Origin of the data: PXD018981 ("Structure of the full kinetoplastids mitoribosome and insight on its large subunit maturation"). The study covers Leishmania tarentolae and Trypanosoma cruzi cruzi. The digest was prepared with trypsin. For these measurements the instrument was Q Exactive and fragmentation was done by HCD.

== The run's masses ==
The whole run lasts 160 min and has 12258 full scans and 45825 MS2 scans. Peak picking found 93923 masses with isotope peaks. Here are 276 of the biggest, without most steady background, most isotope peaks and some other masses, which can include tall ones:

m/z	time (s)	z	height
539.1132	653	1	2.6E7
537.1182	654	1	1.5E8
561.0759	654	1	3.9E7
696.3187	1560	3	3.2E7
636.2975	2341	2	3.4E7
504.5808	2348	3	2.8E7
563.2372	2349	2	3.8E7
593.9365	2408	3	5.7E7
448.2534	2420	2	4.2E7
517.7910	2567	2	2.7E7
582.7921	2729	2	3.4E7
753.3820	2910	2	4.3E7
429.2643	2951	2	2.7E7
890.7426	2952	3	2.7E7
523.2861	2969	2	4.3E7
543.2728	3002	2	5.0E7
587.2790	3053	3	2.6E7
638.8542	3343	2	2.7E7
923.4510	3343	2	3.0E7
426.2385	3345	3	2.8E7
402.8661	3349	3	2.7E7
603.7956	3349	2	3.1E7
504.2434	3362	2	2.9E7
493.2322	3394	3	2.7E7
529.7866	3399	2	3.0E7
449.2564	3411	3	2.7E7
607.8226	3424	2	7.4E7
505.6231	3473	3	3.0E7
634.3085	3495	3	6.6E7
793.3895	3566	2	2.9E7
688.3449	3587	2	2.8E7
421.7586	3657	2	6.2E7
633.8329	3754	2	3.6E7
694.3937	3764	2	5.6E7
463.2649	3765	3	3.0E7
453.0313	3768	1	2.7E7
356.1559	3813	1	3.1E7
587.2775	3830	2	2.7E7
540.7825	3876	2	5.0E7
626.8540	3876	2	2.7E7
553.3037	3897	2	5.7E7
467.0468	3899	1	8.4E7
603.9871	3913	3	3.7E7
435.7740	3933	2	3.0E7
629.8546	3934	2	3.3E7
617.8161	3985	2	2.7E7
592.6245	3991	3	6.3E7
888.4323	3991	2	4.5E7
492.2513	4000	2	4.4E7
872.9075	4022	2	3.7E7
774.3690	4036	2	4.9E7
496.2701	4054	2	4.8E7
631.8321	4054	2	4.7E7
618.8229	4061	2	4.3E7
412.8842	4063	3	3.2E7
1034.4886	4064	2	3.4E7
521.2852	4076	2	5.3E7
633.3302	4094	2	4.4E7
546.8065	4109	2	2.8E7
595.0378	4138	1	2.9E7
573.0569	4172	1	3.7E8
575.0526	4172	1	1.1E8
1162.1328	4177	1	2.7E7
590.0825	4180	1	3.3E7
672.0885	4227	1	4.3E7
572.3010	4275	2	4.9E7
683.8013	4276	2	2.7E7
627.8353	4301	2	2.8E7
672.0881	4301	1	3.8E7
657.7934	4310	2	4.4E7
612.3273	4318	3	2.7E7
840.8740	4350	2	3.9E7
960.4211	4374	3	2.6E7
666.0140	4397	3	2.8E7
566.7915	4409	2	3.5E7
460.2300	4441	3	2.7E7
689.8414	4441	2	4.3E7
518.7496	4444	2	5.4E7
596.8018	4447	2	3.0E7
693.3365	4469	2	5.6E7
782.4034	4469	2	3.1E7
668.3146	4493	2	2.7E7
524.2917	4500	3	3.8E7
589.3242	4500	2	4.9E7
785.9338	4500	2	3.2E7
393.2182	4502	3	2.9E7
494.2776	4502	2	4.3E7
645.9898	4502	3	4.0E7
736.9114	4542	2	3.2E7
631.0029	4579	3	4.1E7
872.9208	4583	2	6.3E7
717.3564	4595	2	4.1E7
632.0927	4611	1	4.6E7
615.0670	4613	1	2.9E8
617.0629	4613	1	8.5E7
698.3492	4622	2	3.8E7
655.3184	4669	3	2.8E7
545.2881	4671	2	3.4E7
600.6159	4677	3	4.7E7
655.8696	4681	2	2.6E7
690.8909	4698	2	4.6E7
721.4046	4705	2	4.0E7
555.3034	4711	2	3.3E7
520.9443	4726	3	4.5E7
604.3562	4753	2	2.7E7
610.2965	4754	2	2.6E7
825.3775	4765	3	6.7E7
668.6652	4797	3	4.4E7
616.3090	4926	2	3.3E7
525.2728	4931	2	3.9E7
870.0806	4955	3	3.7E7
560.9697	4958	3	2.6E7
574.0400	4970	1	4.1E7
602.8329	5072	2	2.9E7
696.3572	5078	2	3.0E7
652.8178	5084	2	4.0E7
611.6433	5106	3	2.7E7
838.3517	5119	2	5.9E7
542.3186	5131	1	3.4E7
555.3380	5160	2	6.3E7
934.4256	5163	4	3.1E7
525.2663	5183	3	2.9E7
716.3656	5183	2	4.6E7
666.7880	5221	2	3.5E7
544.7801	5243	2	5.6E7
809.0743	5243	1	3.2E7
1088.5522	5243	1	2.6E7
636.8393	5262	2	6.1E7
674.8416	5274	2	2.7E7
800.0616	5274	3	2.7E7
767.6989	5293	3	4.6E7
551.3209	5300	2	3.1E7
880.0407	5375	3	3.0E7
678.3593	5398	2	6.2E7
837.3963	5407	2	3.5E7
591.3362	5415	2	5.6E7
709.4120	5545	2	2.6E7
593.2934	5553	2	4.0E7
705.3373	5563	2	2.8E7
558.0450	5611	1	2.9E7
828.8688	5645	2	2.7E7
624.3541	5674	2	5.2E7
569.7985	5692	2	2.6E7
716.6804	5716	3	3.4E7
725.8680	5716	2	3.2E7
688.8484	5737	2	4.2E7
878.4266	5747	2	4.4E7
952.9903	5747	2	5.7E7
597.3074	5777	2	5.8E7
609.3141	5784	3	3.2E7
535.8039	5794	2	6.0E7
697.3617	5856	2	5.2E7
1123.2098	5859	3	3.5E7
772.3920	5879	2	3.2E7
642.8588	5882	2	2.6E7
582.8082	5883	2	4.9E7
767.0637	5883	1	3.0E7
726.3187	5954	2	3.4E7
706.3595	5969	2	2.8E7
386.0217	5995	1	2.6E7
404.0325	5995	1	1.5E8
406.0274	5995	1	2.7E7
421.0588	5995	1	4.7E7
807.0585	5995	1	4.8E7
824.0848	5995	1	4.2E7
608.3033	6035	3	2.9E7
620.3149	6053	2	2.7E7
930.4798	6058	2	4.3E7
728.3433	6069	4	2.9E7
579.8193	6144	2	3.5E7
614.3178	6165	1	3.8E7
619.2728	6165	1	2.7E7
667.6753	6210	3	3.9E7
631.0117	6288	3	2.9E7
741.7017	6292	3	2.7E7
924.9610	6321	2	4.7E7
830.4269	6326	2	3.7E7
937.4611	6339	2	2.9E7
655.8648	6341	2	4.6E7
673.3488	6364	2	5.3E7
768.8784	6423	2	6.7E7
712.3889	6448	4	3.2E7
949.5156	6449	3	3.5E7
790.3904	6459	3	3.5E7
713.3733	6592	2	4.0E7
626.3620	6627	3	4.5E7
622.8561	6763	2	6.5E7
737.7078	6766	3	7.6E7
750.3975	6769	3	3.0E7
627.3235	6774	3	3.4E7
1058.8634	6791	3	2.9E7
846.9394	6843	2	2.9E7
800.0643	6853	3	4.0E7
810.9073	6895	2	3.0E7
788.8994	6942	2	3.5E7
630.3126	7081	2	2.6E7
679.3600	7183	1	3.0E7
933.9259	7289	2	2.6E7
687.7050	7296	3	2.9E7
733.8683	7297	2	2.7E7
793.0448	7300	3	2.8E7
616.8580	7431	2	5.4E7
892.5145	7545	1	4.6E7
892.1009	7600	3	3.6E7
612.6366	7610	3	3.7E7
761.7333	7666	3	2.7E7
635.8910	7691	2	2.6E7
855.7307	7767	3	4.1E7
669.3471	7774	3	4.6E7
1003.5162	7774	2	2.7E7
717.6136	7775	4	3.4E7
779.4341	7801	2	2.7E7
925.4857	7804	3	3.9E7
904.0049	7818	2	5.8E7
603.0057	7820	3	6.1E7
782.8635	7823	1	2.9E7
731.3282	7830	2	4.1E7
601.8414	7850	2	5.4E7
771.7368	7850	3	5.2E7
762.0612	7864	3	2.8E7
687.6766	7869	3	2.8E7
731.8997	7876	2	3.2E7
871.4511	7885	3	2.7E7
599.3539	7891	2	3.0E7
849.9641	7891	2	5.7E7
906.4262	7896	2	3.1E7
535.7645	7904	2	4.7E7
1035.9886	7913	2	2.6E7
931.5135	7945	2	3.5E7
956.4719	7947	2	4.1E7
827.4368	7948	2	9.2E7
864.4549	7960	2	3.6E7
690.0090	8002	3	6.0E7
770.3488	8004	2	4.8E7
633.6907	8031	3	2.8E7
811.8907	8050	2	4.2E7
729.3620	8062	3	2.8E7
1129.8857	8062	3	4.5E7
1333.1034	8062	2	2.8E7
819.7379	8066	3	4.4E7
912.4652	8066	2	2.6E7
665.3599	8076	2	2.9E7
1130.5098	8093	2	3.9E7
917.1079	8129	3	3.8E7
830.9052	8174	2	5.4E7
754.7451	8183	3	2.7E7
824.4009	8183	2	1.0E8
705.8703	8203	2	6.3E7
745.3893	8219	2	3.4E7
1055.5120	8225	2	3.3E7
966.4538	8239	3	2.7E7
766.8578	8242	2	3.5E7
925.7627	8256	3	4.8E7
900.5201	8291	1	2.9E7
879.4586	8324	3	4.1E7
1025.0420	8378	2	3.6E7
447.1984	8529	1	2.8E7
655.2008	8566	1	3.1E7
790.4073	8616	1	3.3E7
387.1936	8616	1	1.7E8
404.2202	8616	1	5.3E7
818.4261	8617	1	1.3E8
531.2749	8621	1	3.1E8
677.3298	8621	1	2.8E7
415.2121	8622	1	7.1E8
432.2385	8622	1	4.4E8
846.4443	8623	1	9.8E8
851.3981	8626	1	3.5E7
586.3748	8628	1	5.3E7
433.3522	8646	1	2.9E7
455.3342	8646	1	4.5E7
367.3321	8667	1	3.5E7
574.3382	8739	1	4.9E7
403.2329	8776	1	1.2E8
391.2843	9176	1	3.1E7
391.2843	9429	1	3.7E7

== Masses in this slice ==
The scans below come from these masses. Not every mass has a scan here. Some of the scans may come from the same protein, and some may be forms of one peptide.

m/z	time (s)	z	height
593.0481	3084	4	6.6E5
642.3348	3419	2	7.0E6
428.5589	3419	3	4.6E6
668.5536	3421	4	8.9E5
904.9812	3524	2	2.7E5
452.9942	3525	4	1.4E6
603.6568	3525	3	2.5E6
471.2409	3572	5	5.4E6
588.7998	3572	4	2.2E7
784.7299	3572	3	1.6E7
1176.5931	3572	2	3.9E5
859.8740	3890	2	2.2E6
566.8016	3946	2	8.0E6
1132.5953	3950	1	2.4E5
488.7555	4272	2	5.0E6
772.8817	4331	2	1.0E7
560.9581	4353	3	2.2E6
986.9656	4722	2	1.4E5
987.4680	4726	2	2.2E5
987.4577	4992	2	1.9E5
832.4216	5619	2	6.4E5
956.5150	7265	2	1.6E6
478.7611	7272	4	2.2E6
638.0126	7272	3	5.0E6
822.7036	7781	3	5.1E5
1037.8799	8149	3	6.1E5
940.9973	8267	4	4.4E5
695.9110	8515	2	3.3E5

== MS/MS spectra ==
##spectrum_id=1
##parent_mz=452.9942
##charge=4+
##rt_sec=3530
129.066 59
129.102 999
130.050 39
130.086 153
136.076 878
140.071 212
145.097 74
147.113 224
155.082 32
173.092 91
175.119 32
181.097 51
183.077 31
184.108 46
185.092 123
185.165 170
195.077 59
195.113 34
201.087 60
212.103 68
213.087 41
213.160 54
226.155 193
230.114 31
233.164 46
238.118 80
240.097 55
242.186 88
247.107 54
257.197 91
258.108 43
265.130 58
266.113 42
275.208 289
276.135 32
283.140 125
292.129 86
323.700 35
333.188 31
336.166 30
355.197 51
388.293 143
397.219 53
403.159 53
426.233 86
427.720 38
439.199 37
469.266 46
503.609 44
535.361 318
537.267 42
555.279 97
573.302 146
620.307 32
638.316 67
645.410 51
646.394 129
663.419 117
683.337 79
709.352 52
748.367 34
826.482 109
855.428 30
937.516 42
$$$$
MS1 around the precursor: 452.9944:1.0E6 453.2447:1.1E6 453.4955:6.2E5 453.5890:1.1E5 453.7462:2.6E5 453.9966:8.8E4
Annotation: 147.113 is y1+ +K, 275.208 is y2+ +K, 388.293 is y3+ +I, 535.361 is y4+ +F, 663.419 is y5+ +Q, 826.482 is y6+ +Y, 503.609 is y12+++, 230.114 is b2+ +QT, 855.428 is b8+, 129.102 is y1-H2O+, 130.086 is y1-NH3+, 257.197 is y2-H2O+, 646.394 is y5-NH3+, 323.700 is y5-NH3++, 937.516 is y7-NH3+, 469.266 is y7-NH3++, 212.103 is b2-H2O+, 213.087 is b2-NH3+, 283.140 is b3-H2O+, 638.316 is b6-NH3+, 709.352 is b7-NH3+, 145.097 is int(TA-CO), 155.082 is int(TA-H2O), 173.092 is int(TA), 183.077 is int(EA-H2O), 201.087 is int(EA), 226.155 is int(PK), 240.097 is int(EQ-H2O), 242.186 is int(IK), 258.108 is int(EQ), 276.135 is int(QF), 292.129 is int(QY), 355.197 is int(PKE), 426.233 is int(APKE), 439.199 is int(YQF), 555.279 is int(PKEAE), 683.337 is int(PKEAEQ), 136.076 is immonium Y
Best candidate: QTAPKEAEQYQFIKK (confidence 99%)
Source protein: Uncharacterized protein (LtaPh_3629800, A0A640KV11)

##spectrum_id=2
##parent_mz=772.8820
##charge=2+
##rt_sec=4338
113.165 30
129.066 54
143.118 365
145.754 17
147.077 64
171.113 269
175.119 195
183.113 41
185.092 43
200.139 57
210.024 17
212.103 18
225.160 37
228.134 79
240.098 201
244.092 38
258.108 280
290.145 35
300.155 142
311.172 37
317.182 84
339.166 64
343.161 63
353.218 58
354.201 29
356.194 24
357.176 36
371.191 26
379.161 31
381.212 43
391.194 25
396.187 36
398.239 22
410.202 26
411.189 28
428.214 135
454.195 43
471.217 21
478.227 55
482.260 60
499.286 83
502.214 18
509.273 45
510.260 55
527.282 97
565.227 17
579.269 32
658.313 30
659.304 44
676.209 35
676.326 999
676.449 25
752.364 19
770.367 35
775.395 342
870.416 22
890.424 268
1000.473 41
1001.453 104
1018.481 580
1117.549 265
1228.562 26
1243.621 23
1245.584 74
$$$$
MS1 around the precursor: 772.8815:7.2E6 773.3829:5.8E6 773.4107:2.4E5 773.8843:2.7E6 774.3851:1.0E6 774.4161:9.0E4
Annotation: 175.119 is y1+ +R, 290.145 is y2+ +D, 391.194 is y3+ +T, 478.227 is y4+ +S, 579.269 is y5+ +T, 676.326 is y6+ +P, 775.395 is y7+ +V, 890.424 is y8+ +D, 1018.481 is y9+ +Q, 1117.549 is y10+ +V, 171.113 is b2+ +GL, 300.155 is b3+ +E, 428.214 is b4+ +Q, 527.282 is b5+ +V, 770.367 is b7+ +QD, 658.313 is y6-H2O+, 659.304 is y6-NH3+, 1000.473 is y9-H2O+, 1001.453 is y9-NH3+, 410.202 is b4-H2O+, 411.189 is b4-NH3+, 509.273 is b5-H2O+, 510.260 is b5-NH3+, 752.364 is b7-H2O+, 143.118 is a2+, 499.286 is a5+, 200.139 is int(QV-CO), 228.134 is int(QV), 240.098 is int(EQ-H2O), 244.092 is int(QD), 258.108 is int(EQ), 339.166 is int(EQV-H2O), 343.161 is int(VQD), 356.194 is int(QVQ), 357.176 is int(EQV), 371.191 is int(LEQ), 471.217 is int(QVQD), 502.214 is int(PTSTD)
Best candidate: GLEQVQDVPTSTDR (confidence 99%)
Source protein: Uncharacterized protein (LtaPh_3629800, A0A640KV11)

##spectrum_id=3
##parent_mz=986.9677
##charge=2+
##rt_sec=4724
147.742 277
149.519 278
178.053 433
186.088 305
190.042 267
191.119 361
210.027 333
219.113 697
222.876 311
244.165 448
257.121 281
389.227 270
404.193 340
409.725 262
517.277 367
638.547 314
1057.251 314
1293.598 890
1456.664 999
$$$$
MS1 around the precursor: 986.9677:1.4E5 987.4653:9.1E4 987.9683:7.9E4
Annotation: 244.165 is y2+ +PK, 1293.598 is y13+, 1456.664 is y14+ +Y, 219.113 is b2+ +AF, 404.193 is b4+ +AN, 517.277 is b5+ +I, 191.119 is a2+, 186.088 is int(AN)
Best candidate: AFANIYGTTNGESSSTQPK (confidence 90%)
Source protein: GTP-binding protein, putative (LtaPh_2923500, A0A640KML7)

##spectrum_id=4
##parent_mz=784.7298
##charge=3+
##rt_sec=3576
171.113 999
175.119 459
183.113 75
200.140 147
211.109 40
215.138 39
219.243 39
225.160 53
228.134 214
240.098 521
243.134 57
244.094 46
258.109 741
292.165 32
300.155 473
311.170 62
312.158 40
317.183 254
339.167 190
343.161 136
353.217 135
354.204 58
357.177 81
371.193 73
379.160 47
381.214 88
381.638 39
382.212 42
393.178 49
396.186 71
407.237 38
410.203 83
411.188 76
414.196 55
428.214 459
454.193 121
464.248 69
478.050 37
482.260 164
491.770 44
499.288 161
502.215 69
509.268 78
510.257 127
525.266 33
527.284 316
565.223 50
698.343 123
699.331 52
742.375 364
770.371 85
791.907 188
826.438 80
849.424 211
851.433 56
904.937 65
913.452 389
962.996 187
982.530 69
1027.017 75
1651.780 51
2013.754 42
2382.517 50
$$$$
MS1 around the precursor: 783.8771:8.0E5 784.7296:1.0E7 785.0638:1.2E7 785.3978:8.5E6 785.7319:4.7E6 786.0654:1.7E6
Against scan 2, the neutral mass is about 807.42 Da heavier. Recurring here: that scan's b2+, b3+, b4+, b5+, b7+ and y1+.
Annotation: 175.119 is y1+ +R, 698.343 is y6+, 826.438 is y7+ +K, 982.530 is y8+ +R, 491.770 is y8++, 742.375 is y13++, 791.907 is y14++ +V, 849.424 is y15++ +D, 913.452 is y16++ +Q, 962.996 is y17++ +V, 1027.017 is y18++ +Q, 171.113 is b2+ +GL, 300.155 is b3+ +E, 428.214 is b4+ +Q, 527.284 is b5+ +V, 770.371 is b7+ +QD, 904.937 is y16-NH3++, 410.203 is b4-H2O+, 411.188 is b4-NH3+, 509.268 is b5-H2O+, 510.257 is b5-NH3+, 851.433 is b8-H2O+, 499.288 is a5+, 200.140 is int(QV-CO), 215.138 is int(LE-CO), 228.134 is int(QV), 240.098 is int(EQ-H2O), 243.134 is int(LE), 244.094 is int(QD), 258.109 is int(EQ), 312.158 is int(DVP), 339.167 is int(EQV-H2O), 343.161 is int(VQD), 357.177 is int(EQV), 371.193 is int(LEQ), 502.215 is int(PTSTD)
Best candidate: GLEQVQDVPTSTDRKPTGMHR (confidence 99%)
Source protein: Uncharacterized protein (LtaPh_3629800, A0A640KV11)

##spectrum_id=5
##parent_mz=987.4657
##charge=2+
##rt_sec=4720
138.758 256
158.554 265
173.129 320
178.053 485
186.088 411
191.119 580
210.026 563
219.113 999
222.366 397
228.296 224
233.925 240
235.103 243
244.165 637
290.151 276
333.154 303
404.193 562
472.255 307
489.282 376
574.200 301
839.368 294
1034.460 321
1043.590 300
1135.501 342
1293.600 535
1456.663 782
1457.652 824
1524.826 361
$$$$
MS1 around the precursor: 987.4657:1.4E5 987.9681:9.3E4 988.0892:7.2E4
Annotation: 244.165 is y2+ +PK, 1034.460 is y10+, 1135.501 is y11+ +T, 1293.600 is y13+ +GT, 1456.663 is y14+ +Y, 219.113 is b2+ +AF, 290.151 is b3+ +A, 404.193 is b4+ +N, 191.119 is a2+, 186.088 is int(AN), 333.154 is int(FAN)
Best candidate: AFANIYGTTNGESSSTQPK with an M+1 precursor (confidence 90%)
Source protein: GTP-binding protein, putative (LtaPh_2923500, A0A640KML7)

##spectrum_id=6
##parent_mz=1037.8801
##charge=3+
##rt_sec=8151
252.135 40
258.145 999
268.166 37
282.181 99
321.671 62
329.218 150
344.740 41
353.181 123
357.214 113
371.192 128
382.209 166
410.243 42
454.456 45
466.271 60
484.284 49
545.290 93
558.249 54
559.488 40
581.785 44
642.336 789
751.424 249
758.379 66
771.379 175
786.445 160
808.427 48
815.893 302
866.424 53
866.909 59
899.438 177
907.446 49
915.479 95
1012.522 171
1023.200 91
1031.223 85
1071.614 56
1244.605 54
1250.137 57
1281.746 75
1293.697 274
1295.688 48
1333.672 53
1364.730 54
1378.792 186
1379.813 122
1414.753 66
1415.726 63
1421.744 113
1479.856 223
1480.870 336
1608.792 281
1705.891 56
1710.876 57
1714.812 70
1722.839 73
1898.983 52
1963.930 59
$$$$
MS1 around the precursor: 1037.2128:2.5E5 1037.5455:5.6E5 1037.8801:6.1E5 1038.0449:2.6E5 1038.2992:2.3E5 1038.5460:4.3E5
Annotation: -
Best candidate: unidentified
Several fragments fit a peptide of similar m/z: SVAVPLGNPETVKQMYEVQILKDADGAPALLQEPPSWR, 4+, precursor 1037.54. Ions: 258.145 is b3+, 357.214 is b4+, 642.336 is y5+, 771.379 is y6+, 899.438 is y7+, 1012.522 is y8+, 1293.697 is y11+, 1364.730 is y12+, 1722.839 is y16+

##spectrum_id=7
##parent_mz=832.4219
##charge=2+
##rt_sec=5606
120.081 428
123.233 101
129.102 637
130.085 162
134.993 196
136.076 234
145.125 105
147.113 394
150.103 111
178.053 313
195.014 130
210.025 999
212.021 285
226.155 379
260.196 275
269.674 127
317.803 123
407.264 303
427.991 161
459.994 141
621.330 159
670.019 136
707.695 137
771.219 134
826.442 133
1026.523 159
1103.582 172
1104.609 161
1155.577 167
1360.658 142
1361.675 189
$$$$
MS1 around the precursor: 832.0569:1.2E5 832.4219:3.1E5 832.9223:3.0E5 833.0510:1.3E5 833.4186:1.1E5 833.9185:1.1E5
Annotation: 147.113 is y1+ +K, 260.196 is y2+ +I, 407.264 is y3+ +F, 826.442 is y6+ +QYQ, 1026.523 is y8+ +AE, 129.102 is y1-H2O+, 130.085 is y1-NH3+, 120.081 is immonium F, 136.076 is immonium Y
Best candidate: [-17.0265]-QTAPKEAEQYQFIK (confidence 90%)
Source protein: Uncharacterized protein (LtaPh_3629800, A0A640KV11)

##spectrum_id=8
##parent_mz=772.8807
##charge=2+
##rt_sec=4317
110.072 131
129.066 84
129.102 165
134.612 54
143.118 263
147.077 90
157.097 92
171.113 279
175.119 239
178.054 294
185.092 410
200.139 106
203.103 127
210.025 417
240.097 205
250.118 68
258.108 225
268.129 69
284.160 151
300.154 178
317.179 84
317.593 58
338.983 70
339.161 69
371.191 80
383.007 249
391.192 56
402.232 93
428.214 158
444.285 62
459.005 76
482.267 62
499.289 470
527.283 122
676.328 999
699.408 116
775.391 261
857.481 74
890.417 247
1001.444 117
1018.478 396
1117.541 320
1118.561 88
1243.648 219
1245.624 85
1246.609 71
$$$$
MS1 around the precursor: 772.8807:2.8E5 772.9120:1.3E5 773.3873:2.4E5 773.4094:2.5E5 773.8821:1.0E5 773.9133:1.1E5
The same precursor as scan 2 and at about the same time. The peaks in common include that scan's b5+, y1+, y3+, y6+, y7+, y8+, y9+ and y10+.
Annotation: 175.119 is y1+ +R, 391.192 is y3+ +TD, 676.328 is y6+ +PTS, 775.391 is y7+ +V, 890.417 is y8+ +D, 1018.478 is y9+ +Q, 1117.541 is y10+ +V, 1245.624 is y11+ +Q, 171.113 is b2+ +GL, 300.154 is b3+ +E, 428.214 is b4+ +Q, 527.283 is b5+ +V, 1001.444 is y9-NH3+, 143.118 is a2+, 499.289 is a5+, 240.097 is int(EQ-H2O), 258.108 is int(EQ), 371.191 is int(LEQ)
Best candidate: GLEQVQDVPTSTDR (confidence 99%)
Source protein: Uncharacterized protein (LtaPh_3629800, A0A640KV11)

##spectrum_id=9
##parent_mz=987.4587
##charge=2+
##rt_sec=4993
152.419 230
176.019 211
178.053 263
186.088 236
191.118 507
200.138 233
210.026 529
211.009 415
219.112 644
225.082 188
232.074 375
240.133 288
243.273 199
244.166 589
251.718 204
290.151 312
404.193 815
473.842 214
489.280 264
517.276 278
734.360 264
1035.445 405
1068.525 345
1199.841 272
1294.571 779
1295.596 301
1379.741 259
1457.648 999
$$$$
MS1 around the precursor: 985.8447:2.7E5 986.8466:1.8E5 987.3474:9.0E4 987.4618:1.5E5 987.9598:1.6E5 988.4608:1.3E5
Relative to scan 3, the neutral mass is about 0.98 Da heavier. Recurring here: scan 3's b2+, b4+, b5+ and y2+. Moved by the same mass: scan 3's y13+ to 1294.571, y14+ to 1457.648.
Annotation: 244.166 is y2+ +PK, 734.360 is y7+, 1035.445 is y10+ +N[+0.9840]GE, 1294.571 is y13+ +GTT, 1457.648 is y14+ +Y, 219.112 is b2+ +AF, 290.151 is b3+ +A, 404.193 is b4+ +N, 517.276 is b5+ +I, 191.118 is a2+, 489.280 is a5+, 186.088 is int(AN)
Best candidate: AFANIYGTTN[+0.9840]GESSSTQPK (confidence 80%); else none of these (confidence 20%)
Source protein: GTP-binding protein, putative (LtaPh_2923500, A0A640KML7), if the peptide is right

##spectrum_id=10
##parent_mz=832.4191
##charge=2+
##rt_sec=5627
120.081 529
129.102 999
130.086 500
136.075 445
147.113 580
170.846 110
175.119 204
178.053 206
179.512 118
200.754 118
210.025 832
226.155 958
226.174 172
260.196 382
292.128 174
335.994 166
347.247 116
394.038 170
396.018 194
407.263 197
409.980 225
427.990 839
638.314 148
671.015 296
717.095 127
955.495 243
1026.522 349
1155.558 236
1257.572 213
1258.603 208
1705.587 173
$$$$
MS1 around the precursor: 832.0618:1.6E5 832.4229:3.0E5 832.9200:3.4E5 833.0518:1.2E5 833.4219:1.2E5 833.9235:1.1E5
The same precursor as scan 7 and at about the same time. The peaks in common include scan 7's y1+, y2+, y3+ and y8+.
Annotation: 147.113 is y1+ +K, 260.196 is y2+ +I, 407.263 is y3+ +F, 1026.522 is y8+, 1155.558 is y9+ +E, 638.314 is b6+, 1257.572 is b11+, 129.102 is y1-H2O+, 130.086 is y1-NH3+, 120.081 is immonium F, 136.075 is immonium Y
Best candidate: [-17.0265]-QTAPKEAEQYQFIK (confidence 90%)
Source protein: Uncharacterized protein (LtaPh_3629800, A0A640KV11)

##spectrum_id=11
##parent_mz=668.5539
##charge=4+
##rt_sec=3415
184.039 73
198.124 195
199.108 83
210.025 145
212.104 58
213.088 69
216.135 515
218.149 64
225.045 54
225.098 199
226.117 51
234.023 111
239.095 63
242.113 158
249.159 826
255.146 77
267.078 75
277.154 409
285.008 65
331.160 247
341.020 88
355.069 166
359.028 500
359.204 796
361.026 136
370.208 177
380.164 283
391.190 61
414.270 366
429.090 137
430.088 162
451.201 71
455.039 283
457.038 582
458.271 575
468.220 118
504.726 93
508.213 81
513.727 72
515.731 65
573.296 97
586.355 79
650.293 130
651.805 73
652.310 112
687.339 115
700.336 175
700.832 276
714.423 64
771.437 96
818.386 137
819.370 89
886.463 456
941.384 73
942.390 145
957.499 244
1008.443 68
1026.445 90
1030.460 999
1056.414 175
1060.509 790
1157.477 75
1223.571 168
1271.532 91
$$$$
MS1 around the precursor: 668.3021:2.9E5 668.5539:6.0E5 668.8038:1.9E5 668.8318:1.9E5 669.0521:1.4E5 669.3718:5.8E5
Annotation: 359.204 is y3+ +PSR, 458.271 is y4+ +V, 573.296 is y5+ +D, 687.339 is y6+ +N, 818.386 is y7+ +M, 1030.460 is y9+ +PD, 515.731 is y9++, 651.805 is y12++ +GSK, 700.336 is y13++ +P, 216.135 is b2+ +SK, 331.160 is b3+ +D, 652.310 is b6+ +PSH, 1026.445 is b10+, 513.727 is b10++, 1157.477 is b11+ +M, 1271.532 is b12+ +N, 198.124 is b2-H2O+, 199.108 is b2-NH3+, 1008.443 is b10-H2O+, 504.726 is b10-H2O++, 242.113 is int(PGS), 370.208 is int(PGSK), 508.213 is int(PSHAD), 700.832 is y13++ isotope
Best candidate: SKDPSHADTSMNPGSKPDMNDVPSR with an M+1 precursor (confidence 99%)
Source protein: GTP-binding protein, putative (LtaPh_2923500, A0A640KML7)

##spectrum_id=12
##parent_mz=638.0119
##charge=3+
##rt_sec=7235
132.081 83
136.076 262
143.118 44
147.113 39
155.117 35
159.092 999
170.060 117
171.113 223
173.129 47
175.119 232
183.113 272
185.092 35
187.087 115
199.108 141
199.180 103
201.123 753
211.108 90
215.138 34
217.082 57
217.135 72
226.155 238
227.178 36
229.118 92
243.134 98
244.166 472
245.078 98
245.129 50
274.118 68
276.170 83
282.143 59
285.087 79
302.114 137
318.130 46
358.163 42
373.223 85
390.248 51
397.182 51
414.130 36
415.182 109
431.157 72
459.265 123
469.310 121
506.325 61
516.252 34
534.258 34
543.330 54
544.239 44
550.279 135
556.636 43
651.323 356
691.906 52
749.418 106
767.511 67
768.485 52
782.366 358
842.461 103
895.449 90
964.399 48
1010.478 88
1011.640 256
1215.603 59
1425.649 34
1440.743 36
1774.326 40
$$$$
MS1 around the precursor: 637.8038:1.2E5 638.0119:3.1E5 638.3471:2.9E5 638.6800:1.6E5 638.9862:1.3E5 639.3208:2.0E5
Annotation: 147.113 is y1+ +K, 244.166 is y2+ +P, 469.310 is y4+ +PK, 767.511 is y7+ +KGL, 1011.640 is y9+ +PF, 506.325 is y9++, 691.906 is y12++ +ELE, 749.418 is y13++ +D, 842.461 is y14++ +W, 229.118 is b2+ +EV, 226.155 is y2-H2O+, 211.108 is b2-H2O+, 397.182 is b3-H2O+, 201.123 is a2+, 143.118 is int(GL-CO), 171.113 is int(GL), 215.138 is int(EL-CO), 217.082 is int(DE-CO), 217.135 is int(PF-CO), 243.134 is int(EL), 245.078 is int(DE), 245.129 is int(PF), 274.118 is int(WD-CO), 276.170 is int(FK), 302.114 is int(WD), 358.163 is int(DEL), 373.223 is int(PFK), 431.157 is int(WDE), 543.330 is int(PFKGL), 544.239 is int(WDEL), 159.092 is immonium W
Best candidate: EVWDELEPFKGLPKPK (confidence 99%)
Source protein: Uncharacterized protein (LtaPh_3629800, A0A640KV11)

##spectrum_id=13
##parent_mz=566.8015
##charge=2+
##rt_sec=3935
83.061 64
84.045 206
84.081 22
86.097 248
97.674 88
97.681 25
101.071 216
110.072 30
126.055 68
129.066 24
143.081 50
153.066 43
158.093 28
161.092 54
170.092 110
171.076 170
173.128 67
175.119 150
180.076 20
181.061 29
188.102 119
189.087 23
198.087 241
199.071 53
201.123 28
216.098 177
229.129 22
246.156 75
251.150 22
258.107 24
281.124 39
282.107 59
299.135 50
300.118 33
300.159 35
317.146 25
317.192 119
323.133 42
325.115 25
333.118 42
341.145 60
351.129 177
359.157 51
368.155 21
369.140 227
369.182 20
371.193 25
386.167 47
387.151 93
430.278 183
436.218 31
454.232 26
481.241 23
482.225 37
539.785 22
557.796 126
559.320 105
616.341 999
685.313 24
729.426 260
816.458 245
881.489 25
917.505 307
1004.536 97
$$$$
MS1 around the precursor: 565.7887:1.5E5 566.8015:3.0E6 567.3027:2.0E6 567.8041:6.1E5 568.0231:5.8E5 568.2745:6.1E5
Annotation: 175.119 is y1+ +R, 246.156 is y2+ +A, 317.192 is y3+ +A, 430.278 is y4+ +L, 559.320 is y5+ +E, 616.341 is y6+ +G, 729.426 is y7+ +L, 816.458 is y8+ +S, 917.505 is y9+ +T, 1004.536 is y10+ +S, 216.098 is b2+ +QS, 317.146 is b3+ +T, 158.093 is y1-NH3+, 229.129 is y2-NH3+, 300.159 is y6-NH3++, 198.087 is b2-H2O+, 199.071 is b2-NH3+, 299.135 is b3-H2O+, 300.118 is b3-NH3+, 386.167 is b4-H2O+, 387.151 is b4-NH3+, 685.313 is b7-H2O+, 101.071 is a1+, 188.102 is a2+, 557.796 is parent-H2O++, 143.081 is int(AA), 161.092 is int(ST-CO), 171.076 is int(ST-H2O), 173.128 is int(SL-CO), 189.087 is int(ST), 201.123 is int(SL), 371.193 is int(GELA), 84.045 is immonium E-H2O, 86.097 is immonium L/I
Best candidate: QSTSLGELAAR (confidence 99%)
Source protein: Uncharacterized protein (LtaPh_3629800, A0A640KV11)

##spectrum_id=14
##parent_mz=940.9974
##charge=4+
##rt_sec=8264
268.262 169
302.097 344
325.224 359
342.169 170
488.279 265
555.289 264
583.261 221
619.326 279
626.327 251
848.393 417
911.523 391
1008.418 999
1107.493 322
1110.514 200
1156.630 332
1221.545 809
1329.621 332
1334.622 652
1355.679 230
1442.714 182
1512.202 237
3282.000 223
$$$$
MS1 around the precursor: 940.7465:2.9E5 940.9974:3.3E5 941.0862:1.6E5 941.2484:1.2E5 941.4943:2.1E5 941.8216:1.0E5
Annotation: 488.279 is y5+, 619.326 is y6+ +M, 848.393 is y8+ +ND, 1008.418 is y9+ +C[+57.0215], 1107.493 is y10+ +V, 1221.545 is y11+ +N, 1334.622 is y12+ +L, 1156.630 is b22++, 325.224 is int(PVK)
Best candidate: LIPVKPQAGHTVKEGAEEVLNTILNVC[+57.0215]NDMGNAVK with an M+2 precursor (confidence 60%); else none of these (confidence 40%)
Source protein: Uncharacterized protein (LtaPh_3629800, A0A640KV11), if the peptide is right

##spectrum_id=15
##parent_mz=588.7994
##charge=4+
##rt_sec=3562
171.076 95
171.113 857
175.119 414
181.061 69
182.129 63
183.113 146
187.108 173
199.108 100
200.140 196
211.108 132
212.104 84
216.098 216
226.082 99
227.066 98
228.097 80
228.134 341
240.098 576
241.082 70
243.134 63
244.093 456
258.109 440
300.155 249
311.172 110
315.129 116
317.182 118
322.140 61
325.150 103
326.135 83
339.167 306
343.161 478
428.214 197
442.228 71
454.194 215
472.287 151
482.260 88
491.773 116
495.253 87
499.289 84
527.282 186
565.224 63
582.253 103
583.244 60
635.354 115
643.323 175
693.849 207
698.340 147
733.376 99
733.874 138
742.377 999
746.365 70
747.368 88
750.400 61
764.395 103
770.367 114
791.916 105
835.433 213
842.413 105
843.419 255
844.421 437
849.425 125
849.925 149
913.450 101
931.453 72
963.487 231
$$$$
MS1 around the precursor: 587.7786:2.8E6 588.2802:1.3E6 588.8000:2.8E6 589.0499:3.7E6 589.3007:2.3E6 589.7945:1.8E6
The same neutral mass as scan 4, at another charge and at about the same time. Shared peaks include scan 4's b7+, y1+, y6+, y8++, y13++, y14++, y15++ and y16++.
Annotation: 175.119 is y1+ +R, 698.340 is y6+, 491.773 is y8++ +RK, 643.323 is y11++ +STD, 693.849 is y12++ +T, 742.377 is y13++ +P, 495.253 is y13+++, 791.916 is y14++ +V, 849.425 is y15++ +D, 913.450 is y16++ +Q, 171.113 is b2+ +GL, 300.155 is b3+ +E, 428.214 is b4+ +Q, 527.282 is b5+ +V, 770.367 is b7+ +QD, 733.376 is y13-H2O++, 499.289 is a5+, 343.161 is int(VQD), 442.228 is int(VQDV), 733.874 is y13-H2O++ isotope, 849.925 is y15++ isotope
Best candidate: GLEQVQDVPTSTDRKPTGMHR (confidence 99%)
Source protein: Uncharacterized protein (LtaPh_3629800, A0A640KV11)
Further peaks fit a co-eluting peptide: SQQAEYPSLR, 2+, precursor 589.79. Ions: 216.098 is b2+, 472.287 is y4+, 635.354 is y5+, 764.395 is y6+, 835.433 is y7+, 963.487 is y8+

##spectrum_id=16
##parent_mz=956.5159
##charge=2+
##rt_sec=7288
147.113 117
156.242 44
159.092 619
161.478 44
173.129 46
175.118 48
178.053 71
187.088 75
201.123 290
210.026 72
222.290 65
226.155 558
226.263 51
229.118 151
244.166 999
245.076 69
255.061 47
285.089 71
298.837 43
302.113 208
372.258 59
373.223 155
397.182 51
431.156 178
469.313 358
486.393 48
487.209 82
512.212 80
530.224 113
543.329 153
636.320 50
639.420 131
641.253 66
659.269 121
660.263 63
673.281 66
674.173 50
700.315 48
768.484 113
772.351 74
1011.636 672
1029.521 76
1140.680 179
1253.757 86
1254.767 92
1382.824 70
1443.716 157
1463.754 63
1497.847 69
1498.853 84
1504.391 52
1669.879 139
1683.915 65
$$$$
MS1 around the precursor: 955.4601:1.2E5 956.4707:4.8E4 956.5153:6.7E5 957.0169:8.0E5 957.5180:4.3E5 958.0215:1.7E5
The same neutral mass as scan 12, at another charge. Shared peaks include that scan's b2+, y1+, y2+, y4+ and y9+.
Annotation: 147.113 is y1+ +K, 244.166 is y2+ +P, 372.258 is y3+ +K, 469.313 is y4+ +P, 639.420 is y6+ +GL, 1011.636 is y9+ +PFK, 1140.680 is y10+ +E, 1253.757 is y11+ +L, 1497.847 is y13+ +DE, 1683.915 is y14+ +W, 229.118 is b2+ +EV, 530.224 is b4+ +WD, 659.269 is b5+ +E, 772.351 is b6+ +L, 1443.716 is b12+, 226.155 is y2-H2O+, 397.182 is b3-H2O+, 512.212 is b4-H2O+, 641.253 is b5-H2O+, 201.123 is a2+, 245.076 is int(DE), 302.113 is int(WD), 373.223 is int(PFK), 431.156 is int(WDE), 543.329 is int(PFKGL), 159.092 is immonium W, 1254.767 is y11+ isotope, 1498.853 is y13+ isotope
Best candidate: EVWDELEPFKGLPKPK (confidence 99%)
Source protein: Uncharacterized protein (LtaPh_3629800, A0A640KV11)

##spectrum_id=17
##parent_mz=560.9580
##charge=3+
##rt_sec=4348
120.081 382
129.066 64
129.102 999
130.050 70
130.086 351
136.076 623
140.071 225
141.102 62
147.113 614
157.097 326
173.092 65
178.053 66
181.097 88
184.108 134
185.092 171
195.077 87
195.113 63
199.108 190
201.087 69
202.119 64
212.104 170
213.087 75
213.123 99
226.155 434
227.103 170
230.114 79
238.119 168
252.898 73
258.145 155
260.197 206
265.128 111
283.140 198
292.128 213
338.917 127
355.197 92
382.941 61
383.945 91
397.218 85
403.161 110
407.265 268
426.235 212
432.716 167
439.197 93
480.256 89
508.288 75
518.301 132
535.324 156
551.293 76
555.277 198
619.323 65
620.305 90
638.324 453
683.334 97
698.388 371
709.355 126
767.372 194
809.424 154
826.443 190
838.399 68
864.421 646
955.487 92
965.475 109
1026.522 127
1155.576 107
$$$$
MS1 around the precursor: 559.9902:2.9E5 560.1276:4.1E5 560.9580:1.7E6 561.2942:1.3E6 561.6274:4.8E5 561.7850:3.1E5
Compared with scan 7, the neutral mass is about 17.02 Da heavier. Recurring here: scan 7's y1+, y2+, y3+, y6+ and y8+.
Annotation: 147.113 is y1+ +K, 260.197 is y2+ +I, 407.265 is y3+ +F, 535.324 is y4+ +Q, 698.388 is y5+ +Y, 826.443 is y6+ +Q, 955.487 is y7+ +E, 1026.522 is y8+ +A, 1155.576 is y9+ +E, 230.114 is b2+ +QT, 129.102 is y1-H2O+, 130.086 is y1-NH3+, 518.301 is y4-NH3+, 809.424 is y6-NH3+, 212.104 is b2-H2O+, 213.087 is b2-NH3+, 283.140 is b3-H2O+, 508.288 is b5-H2O+, 709.355 is b7-NH3+, 838.399 is b8-NH3+, 965.475 is b9-H2O+, 202.119 is a2+, 555.277 is parent-NH3+++, 173.092 is int(TA), 201.087 is int(EA), 226.155 is int(PK), 292.128 is int(QY), 426.235 is int(APKE), 439.197 is int(YQF), 683.334 is int(PKEAEQ), 120.081 is immonium F, 136.076 is immonium Y
Best candidate: QTAPKEAEQYQFIK (confidence 99%)
Source protein: Uncharacterized protein (LtaPh_3629800, A0A640KV11)
Further peaks fit a co-eluting peptide: GVTPESAFTGR, 2+, precursor 561.28. Ions: 157.097 is b2+, 258.145 is b3+, 355.197 is b4+, 480.256 is y4+, 551.293 is y5+, 638.324 is y6+, 767.372 is y7+, 864.421 is y8+

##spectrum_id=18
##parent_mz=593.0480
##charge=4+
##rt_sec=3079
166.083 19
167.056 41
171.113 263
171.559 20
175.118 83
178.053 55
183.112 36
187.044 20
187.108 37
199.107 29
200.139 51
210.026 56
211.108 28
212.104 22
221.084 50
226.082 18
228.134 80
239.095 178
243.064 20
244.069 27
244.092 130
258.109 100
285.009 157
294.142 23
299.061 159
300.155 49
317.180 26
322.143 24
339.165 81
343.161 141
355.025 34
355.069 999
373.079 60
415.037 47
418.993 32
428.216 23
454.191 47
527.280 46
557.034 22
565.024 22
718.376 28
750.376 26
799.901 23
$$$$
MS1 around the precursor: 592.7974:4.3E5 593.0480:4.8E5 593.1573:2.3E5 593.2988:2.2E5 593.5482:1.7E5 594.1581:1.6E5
Annotation: 175.118 is y1+ +R, 750.376 is y13++, 799.901 is y14++ +V, 171.113 is b2+ +GL, 300.155 is b3+ +E, 428.216 is b4+ +Q, 527.280 is b5+ +V, 718.376 is y13-CH4SO++
Best candidate: GLEQVQDVPTSTDRKPTGM[+15.9949]HR with an M+1 precursor (confidence 85%); else none of these (confidence 15%)
Source protein: Uncharacterized protein (LtaPh_3629800, A0A640KV11)

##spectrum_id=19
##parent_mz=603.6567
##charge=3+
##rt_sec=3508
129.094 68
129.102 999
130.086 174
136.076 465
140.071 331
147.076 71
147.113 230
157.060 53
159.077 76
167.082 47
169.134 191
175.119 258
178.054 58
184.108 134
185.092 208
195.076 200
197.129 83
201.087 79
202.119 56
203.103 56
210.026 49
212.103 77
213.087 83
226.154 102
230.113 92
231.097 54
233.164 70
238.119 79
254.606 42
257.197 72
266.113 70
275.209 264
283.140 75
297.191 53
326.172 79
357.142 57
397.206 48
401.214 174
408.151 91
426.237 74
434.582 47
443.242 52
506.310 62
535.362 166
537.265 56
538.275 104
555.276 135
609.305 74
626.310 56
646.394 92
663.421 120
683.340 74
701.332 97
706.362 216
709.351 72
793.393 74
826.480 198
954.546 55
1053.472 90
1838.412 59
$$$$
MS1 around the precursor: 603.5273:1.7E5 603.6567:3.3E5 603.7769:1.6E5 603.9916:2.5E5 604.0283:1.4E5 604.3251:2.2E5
Same neutral mass as scan 1, at another charge and at about the same time. Recurring here: that scan's b2+, y1+, y2+, y4+, y5+ and y6+.
Annotation: 147.113 is y1+ +K, 275.209 is y2+ +K, 535.362 is y4+ +FI, 663.421 is y5+ +Q, 826.480 is y6+ +Y, 954.546 is y7+ +Q, 230.113 is b2+ +QT, 129.102 is y1-H2O+, 130.086 is y1-NH3+, 257.197 is y2-H2O+, 646.394 is y5-NH3+, 212.103 is b2-H2O+, 213.087 is b2-NH3+, 283.140 is b3-H2O+, 709.351 is b7-NH3+, 202.119 is a2+, 297.191 is int(APK), 426.237 is int(APKE), 555.276 is int(PKEAE), 683.340 is int(PKEAEQ), 136.076 is immonium Y
Best candidate: QTAPKEAEQYQFIKK (confidence 99%)
Source protein: Uncharacterized protein (LtaPh_3629800, A0A640KV11)
Further peaks fit a co-eluting peptide: ETGSSASGDRDVPVEMSPAHPER, 4+, precursor 603.53. Ions: 175.119 is y1+, 231.097 is b2+, 401.214 is y3+, 538.275 is y4+, 706.362 is y6+, 793.393 is y7+

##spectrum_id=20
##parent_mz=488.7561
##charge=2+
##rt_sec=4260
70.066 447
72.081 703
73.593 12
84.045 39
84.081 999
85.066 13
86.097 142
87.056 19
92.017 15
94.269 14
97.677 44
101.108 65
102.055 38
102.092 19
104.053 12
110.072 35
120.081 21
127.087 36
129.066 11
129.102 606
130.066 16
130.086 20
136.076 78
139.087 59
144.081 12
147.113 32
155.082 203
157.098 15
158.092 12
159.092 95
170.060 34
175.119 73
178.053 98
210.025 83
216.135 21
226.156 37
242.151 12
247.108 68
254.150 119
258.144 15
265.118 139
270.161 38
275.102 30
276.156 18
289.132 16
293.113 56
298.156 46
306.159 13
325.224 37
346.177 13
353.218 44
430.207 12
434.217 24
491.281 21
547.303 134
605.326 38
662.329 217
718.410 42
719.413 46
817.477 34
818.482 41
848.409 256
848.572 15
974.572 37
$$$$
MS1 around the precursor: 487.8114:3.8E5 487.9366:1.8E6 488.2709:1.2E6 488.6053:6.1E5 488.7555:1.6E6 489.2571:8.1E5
Annotation: 175.119 is y1+ +R, 306.159 is y2+ +M, 434.217 is y3+ +Q, 547.303 is y4+ +L, 662.329 is y5+ +D, 848.409 is y6+ +W, 430.207 is b3+ +KWD, 158.092 is y1-NH3+, 289.132 is y2-NH3+, 298.156 is b2-NH3+, 101.108 is a1+, 84.045 is immonium Q-NH3, 84.081 is immonium K-NH3, 86.097 is immonium L/I, 104.053 is immonium M, 159.092 is immonium W
Best candidate: KWDLQMR (confidence 99%)
Source protein: Uncharacterized protein (LtaPh_3629800, A0A640KV11)
Further peaks fit a co-eluting peptide: EYVPGVVLNSKEK, 3+, precursor 487.94. Ions: 147.113 is y1+, 276.156 is y2+, 293.113 is b2+, 491.281 is y4+, 605.326 is y5+, 718.410 is y6+, 817.477 is y7+

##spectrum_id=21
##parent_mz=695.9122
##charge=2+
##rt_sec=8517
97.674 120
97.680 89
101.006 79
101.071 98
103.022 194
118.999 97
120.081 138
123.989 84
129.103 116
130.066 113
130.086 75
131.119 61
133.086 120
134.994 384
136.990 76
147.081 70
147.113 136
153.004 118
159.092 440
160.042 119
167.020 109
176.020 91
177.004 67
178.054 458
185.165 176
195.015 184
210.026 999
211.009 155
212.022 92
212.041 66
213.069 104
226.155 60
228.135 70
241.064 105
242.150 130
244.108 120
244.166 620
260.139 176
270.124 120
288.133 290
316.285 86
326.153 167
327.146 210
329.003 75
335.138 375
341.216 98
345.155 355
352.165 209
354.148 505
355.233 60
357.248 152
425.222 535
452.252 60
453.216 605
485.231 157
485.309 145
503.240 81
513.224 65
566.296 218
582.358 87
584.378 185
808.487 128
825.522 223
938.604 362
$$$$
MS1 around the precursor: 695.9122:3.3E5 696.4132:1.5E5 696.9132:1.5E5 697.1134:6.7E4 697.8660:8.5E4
Annotation: 147.113 is y1+ +K, 244.166 is y2+ +P, 357.248 is y3+ +L, 485.309 is y4+ +Q, 584.378 is y5+ +V, 825.522 is y7+ +QL, 938.604 is y8+ +L, 241.064 is b2+ +C[+39.9949]P, 354.148 is b3+ +L, 453.216 is b4+ +V, 566.296 is b5+ +L, 129.103 is y1-H2O+, 130.086 is y1-NH3+, 226.155 is y2-H2O+, 808.487 is y7-NH3+, 213.069 is a2+, 326.153 is a3+, 425.222 is a4+, 355.233 is int(LQL), 101.071 is immonium Q
Best candidate: C[+39.9949]PLVLQLVQLPK (confidence 75%); else none of these (confidence 25%)
Source protein: GTP-binding protein, putative (LtaPh_2923500, A0A640KML7), if the peptide is right

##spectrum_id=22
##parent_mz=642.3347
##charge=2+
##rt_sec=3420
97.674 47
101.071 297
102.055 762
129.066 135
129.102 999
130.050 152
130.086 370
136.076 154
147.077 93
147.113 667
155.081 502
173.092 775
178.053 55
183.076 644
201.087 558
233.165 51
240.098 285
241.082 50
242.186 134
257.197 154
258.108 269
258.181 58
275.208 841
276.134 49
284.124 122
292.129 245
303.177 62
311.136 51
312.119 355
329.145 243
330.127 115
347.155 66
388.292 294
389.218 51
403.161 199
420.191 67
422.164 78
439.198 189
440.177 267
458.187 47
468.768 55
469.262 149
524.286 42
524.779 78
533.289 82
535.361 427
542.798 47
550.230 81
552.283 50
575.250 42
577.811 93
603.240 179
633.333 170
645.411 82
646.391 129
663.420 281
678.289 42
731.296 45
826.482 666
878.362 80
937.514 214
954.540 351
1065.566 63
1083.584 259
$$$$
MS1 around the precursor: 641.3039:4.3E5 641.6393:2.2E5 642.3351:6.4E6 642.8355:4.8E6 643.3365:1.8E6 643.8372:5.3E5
Relative to scan 1, this peptide measures about 525.29 Da lighter. Recurring here: that scan's y1+, y2+, y3+, y4+, y5+ and y6+. Shifted by that mass: that scan's b8+ to 330.127 (b3+ here).
Annotation: 147.113 is y1+ +K, 275.208 is y2+ +K, 388.292 is y3+ +I, 535.361 is y4+ +F, 663.420 is y5+ +Q, 826.482 is y6+ +Y, 954.540 is y7+ +Q, 1083.584 is y8+ +E, 577.811 is y9++ +A, 201.087 is b2+ +EA, 330.127 is b3+ +E, 458.187 is b4+ +Q, 129.102 is y1-H2O+, 130.086 is y1-NH3+, 257.197 is y2-H2O+, 258.181 is y2-NH3+, 646.391 is y5-NH3+, 937.514 is y7-NH3+, 469.262 is y7-NH3++, 1065.566 is y8-H2O+, 533.289 is y8-H2O++, 183.076 is b2-H2O+, 312.119 is b3-H2O+, 440.177 is b4-H2O+, 603.240 is b5-H2O+, 731.296 is b6-H2O+, 878.362 is b7-H2O+, 102.055 is a1+, 173.092 is a2+, 633.333 is parent-H2O++, 240.098 is int(EQ-H2O), 242.186 is int(IK), 258.108 is int(EQ), 276.134 is int(QF), 292.129 is int(QY), 311.136 is int(AEQ-H2O), 329.145 is int(AEQ), 389.218 is int(QFI), 420.191 is int(QYQ), 439.198 is int(YQF), 552.283 is int(YQFI), 101.071 is immonium Q, 136.076 is immonium Y
Best candidate: EAEQYQFIKK (confidence 99%)
Source protein: Uncharacterized protein (LtaPh_3629800, A0A640KV11)

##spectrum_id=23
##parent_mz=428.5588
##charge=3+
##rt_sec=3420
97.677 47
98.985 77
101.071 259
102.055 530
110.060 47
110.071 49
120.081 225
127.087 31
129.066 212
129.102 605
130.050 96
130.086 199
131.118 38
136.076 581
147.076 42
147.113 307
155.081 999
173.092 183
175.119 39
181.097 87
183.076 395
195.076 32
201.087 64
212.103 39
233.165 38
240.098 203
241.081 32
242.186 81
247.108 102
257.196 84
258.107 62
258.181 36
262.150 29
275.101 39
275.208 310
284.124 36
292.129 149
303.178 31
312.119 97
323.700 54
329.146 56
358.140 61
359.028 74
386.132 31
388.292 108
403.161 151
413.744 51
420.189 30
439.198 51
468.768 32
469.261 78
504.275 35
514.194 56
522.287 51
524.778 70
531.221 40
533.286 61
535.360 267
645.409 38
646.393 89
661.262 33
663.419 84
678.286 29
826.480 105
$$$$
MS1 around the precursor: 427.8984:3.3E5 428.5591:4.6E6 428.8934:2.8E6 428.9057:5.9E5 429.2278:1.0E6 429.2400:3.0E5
Same neutral mass as scan 22, in a different charge state and at about the same time. Shared peaks include that scan's b2+, y1+, y2+, y3+, y4+, y5+ and y6+.
Annotation: 147.113 is y1+ +K, 275.208 is y2+ +K, 388.292 is y3+ +I, 535.360 is y4+ +F, 663.419 is y5+ +Q, 826.480 is y6+ +Y, 413.744 is y6++, 201.087 is b2+ +EA, 129.102 is y1-H2O+, 130.086 is y1-NH3+, 257.196 is y2-H2O+, 258.181 is y2-NH3+, 646.393 is y5-NH3+, 323.700 is y5-NH3++, 469.261 is y7-NH3++, 533.286 is y8-H2O++, 183.076 is b2-H2O+, 312.119 is b3-H2O+, 102.055 is a1+, 173.092 is a2+, 240.098 is int(EQ-H2O), 242.186 is int(IK), 258.107 is int(EQ), 292.129 is int(QY), 329.146 is int(AEQ), 420.189 is int(QYQ), 439.198 is int(YQF), 101.071 is immonium Q, 120.081 is immonium F, 136.076 is immonium Y
Best candidate: EAEQYQFIKK (confidence 99%)
Source protein: Uncharacterized protein (LtaPh_3629800, A0A640KV11)

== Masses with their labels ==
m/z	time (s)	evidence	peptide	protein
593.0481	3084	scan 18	GLEQVQDVPTSTDRKPTGM[+15.9949]HR with an M+1 precursor	Uncharacterized protein (A0A640KV11)
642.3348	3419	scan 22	EAEQYQFIKK	Uncharacterized protein (A0A640KV11)
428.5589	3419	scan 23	EAEQYQFIKK	Uncharacterized protein (A0A640KV11)
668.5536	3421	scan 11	SKDPSHADTSMNPGSKPDMNDVPSR with an M+1 precursor	GTP-binding protein, putative (A0A640KML7)
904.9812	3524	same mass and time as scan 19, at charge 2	QTAPKEAEQYQFIKK	Uncharacterized protein (A0A640KV11)
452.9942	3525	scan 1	QTAPKEAEQYQFIKK	Uncharacterized protein (A0A640KV11)
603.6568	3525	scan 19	QTAPKEAEQYQFIKK	Uncharacterized protein (A0A640KV11)
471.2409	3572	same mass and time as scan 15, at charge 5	GLEQVQDVPTSTDRKPTGMHR	Uncharacterized protein (A0A640KV11)
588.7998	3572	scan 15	GLEQVQDVPTSTDRKPTGMHR	Uncharacterized protein (A0A640KV11)
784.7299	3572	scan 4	GLEQVQDVPTSTDRKPTGMHR	Uncharacterized protein (A0A640KV11)
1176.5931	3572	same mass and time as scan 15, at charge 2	GLEQVQDVPTSTDRKPTGMHR	Uncharacterized protein (A0A640KV11)
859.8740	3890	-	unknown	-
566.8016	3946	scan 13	QSTSLGELAAR	Uncharacterized protein (A0A640KV11)
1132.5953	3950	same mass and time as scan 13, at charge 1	QSTSLGELAAR	Uncharacterized protein (A0A640KV11)
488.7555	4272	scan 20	KWDLQMR	Uncharacterized protein (A0A640KV11)
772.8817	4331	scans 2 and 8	GLEQVQDVPTSTDR	Uncharacterized protein (A0A640KV11)
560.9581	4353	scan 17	QTAPKEAEQYQFIK	Uncharacterized protein (A0A640KV11)
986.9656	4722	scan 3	AFANIYGTTNGESSSTQPK	GTP-binding protein, putative (A0A640KML7)
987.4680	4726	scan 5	AFANIYGTTNGESSSTQPK with an M+1 precursor	GTP-binding protein, putative (A0A640KML7)
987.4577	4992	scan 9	AFANIYGTTN[+0.9840]GESSSTQPK (uncertain)	GTP-binding protein, putative (A0A640KML7), if the peptide is right
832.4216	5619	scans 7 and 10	[-17.0265]-QTAPKEAEQYQFIK	Uncharacterized protein (A0A640KV11)
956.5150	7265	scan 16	EVWDELEPFKGLPKPK	Uncharacterized protein (A0A640KV11)
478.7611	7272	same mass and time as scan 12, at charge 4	EVWDELEPFKGLPKPK	Uncharacterized protein (A0A640KV11)
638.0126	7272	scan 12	EVWDELEPFKGLPKPK	Uncharacterized protein (A0A640KV11)
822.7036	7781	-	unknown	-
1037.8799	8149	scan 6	unknown	-
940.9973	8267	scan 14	LIPVKPQAGHTVKEGAEEVLNTILNVC[+57.0215]NDMGNAVK with an M+2 precursor (uncertain)	Uncharacterized protein (A0A640KV11), if the peptide is right
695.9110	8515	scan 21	C[+39.9949]PLVLQLVQLPK (uncertain)	GTP-binding protein, putative (A0A640KML7), if the peptide is right

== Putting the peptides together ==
- Scans 1, 2, 4, 7, 8, 10, 12, 13, 15, 16, 17, 18, 19, 20, 22 and 23: 8 peptides of Uncharacterized protein (LtaPh_3629800, A0A640KV11). These scans cover residues 34-54, 60-96 and 135-145 of its 346 residues. Scan 14 may belong here too.
- Scans 3, 5 and 11: 2 peptides of GTP-binding protein, putative (LtaPh_2923500, A0A640KML7). These scans cover residues 496-514 and 553-577 of its 693 residues. Scans 9 and 21 may belong here too.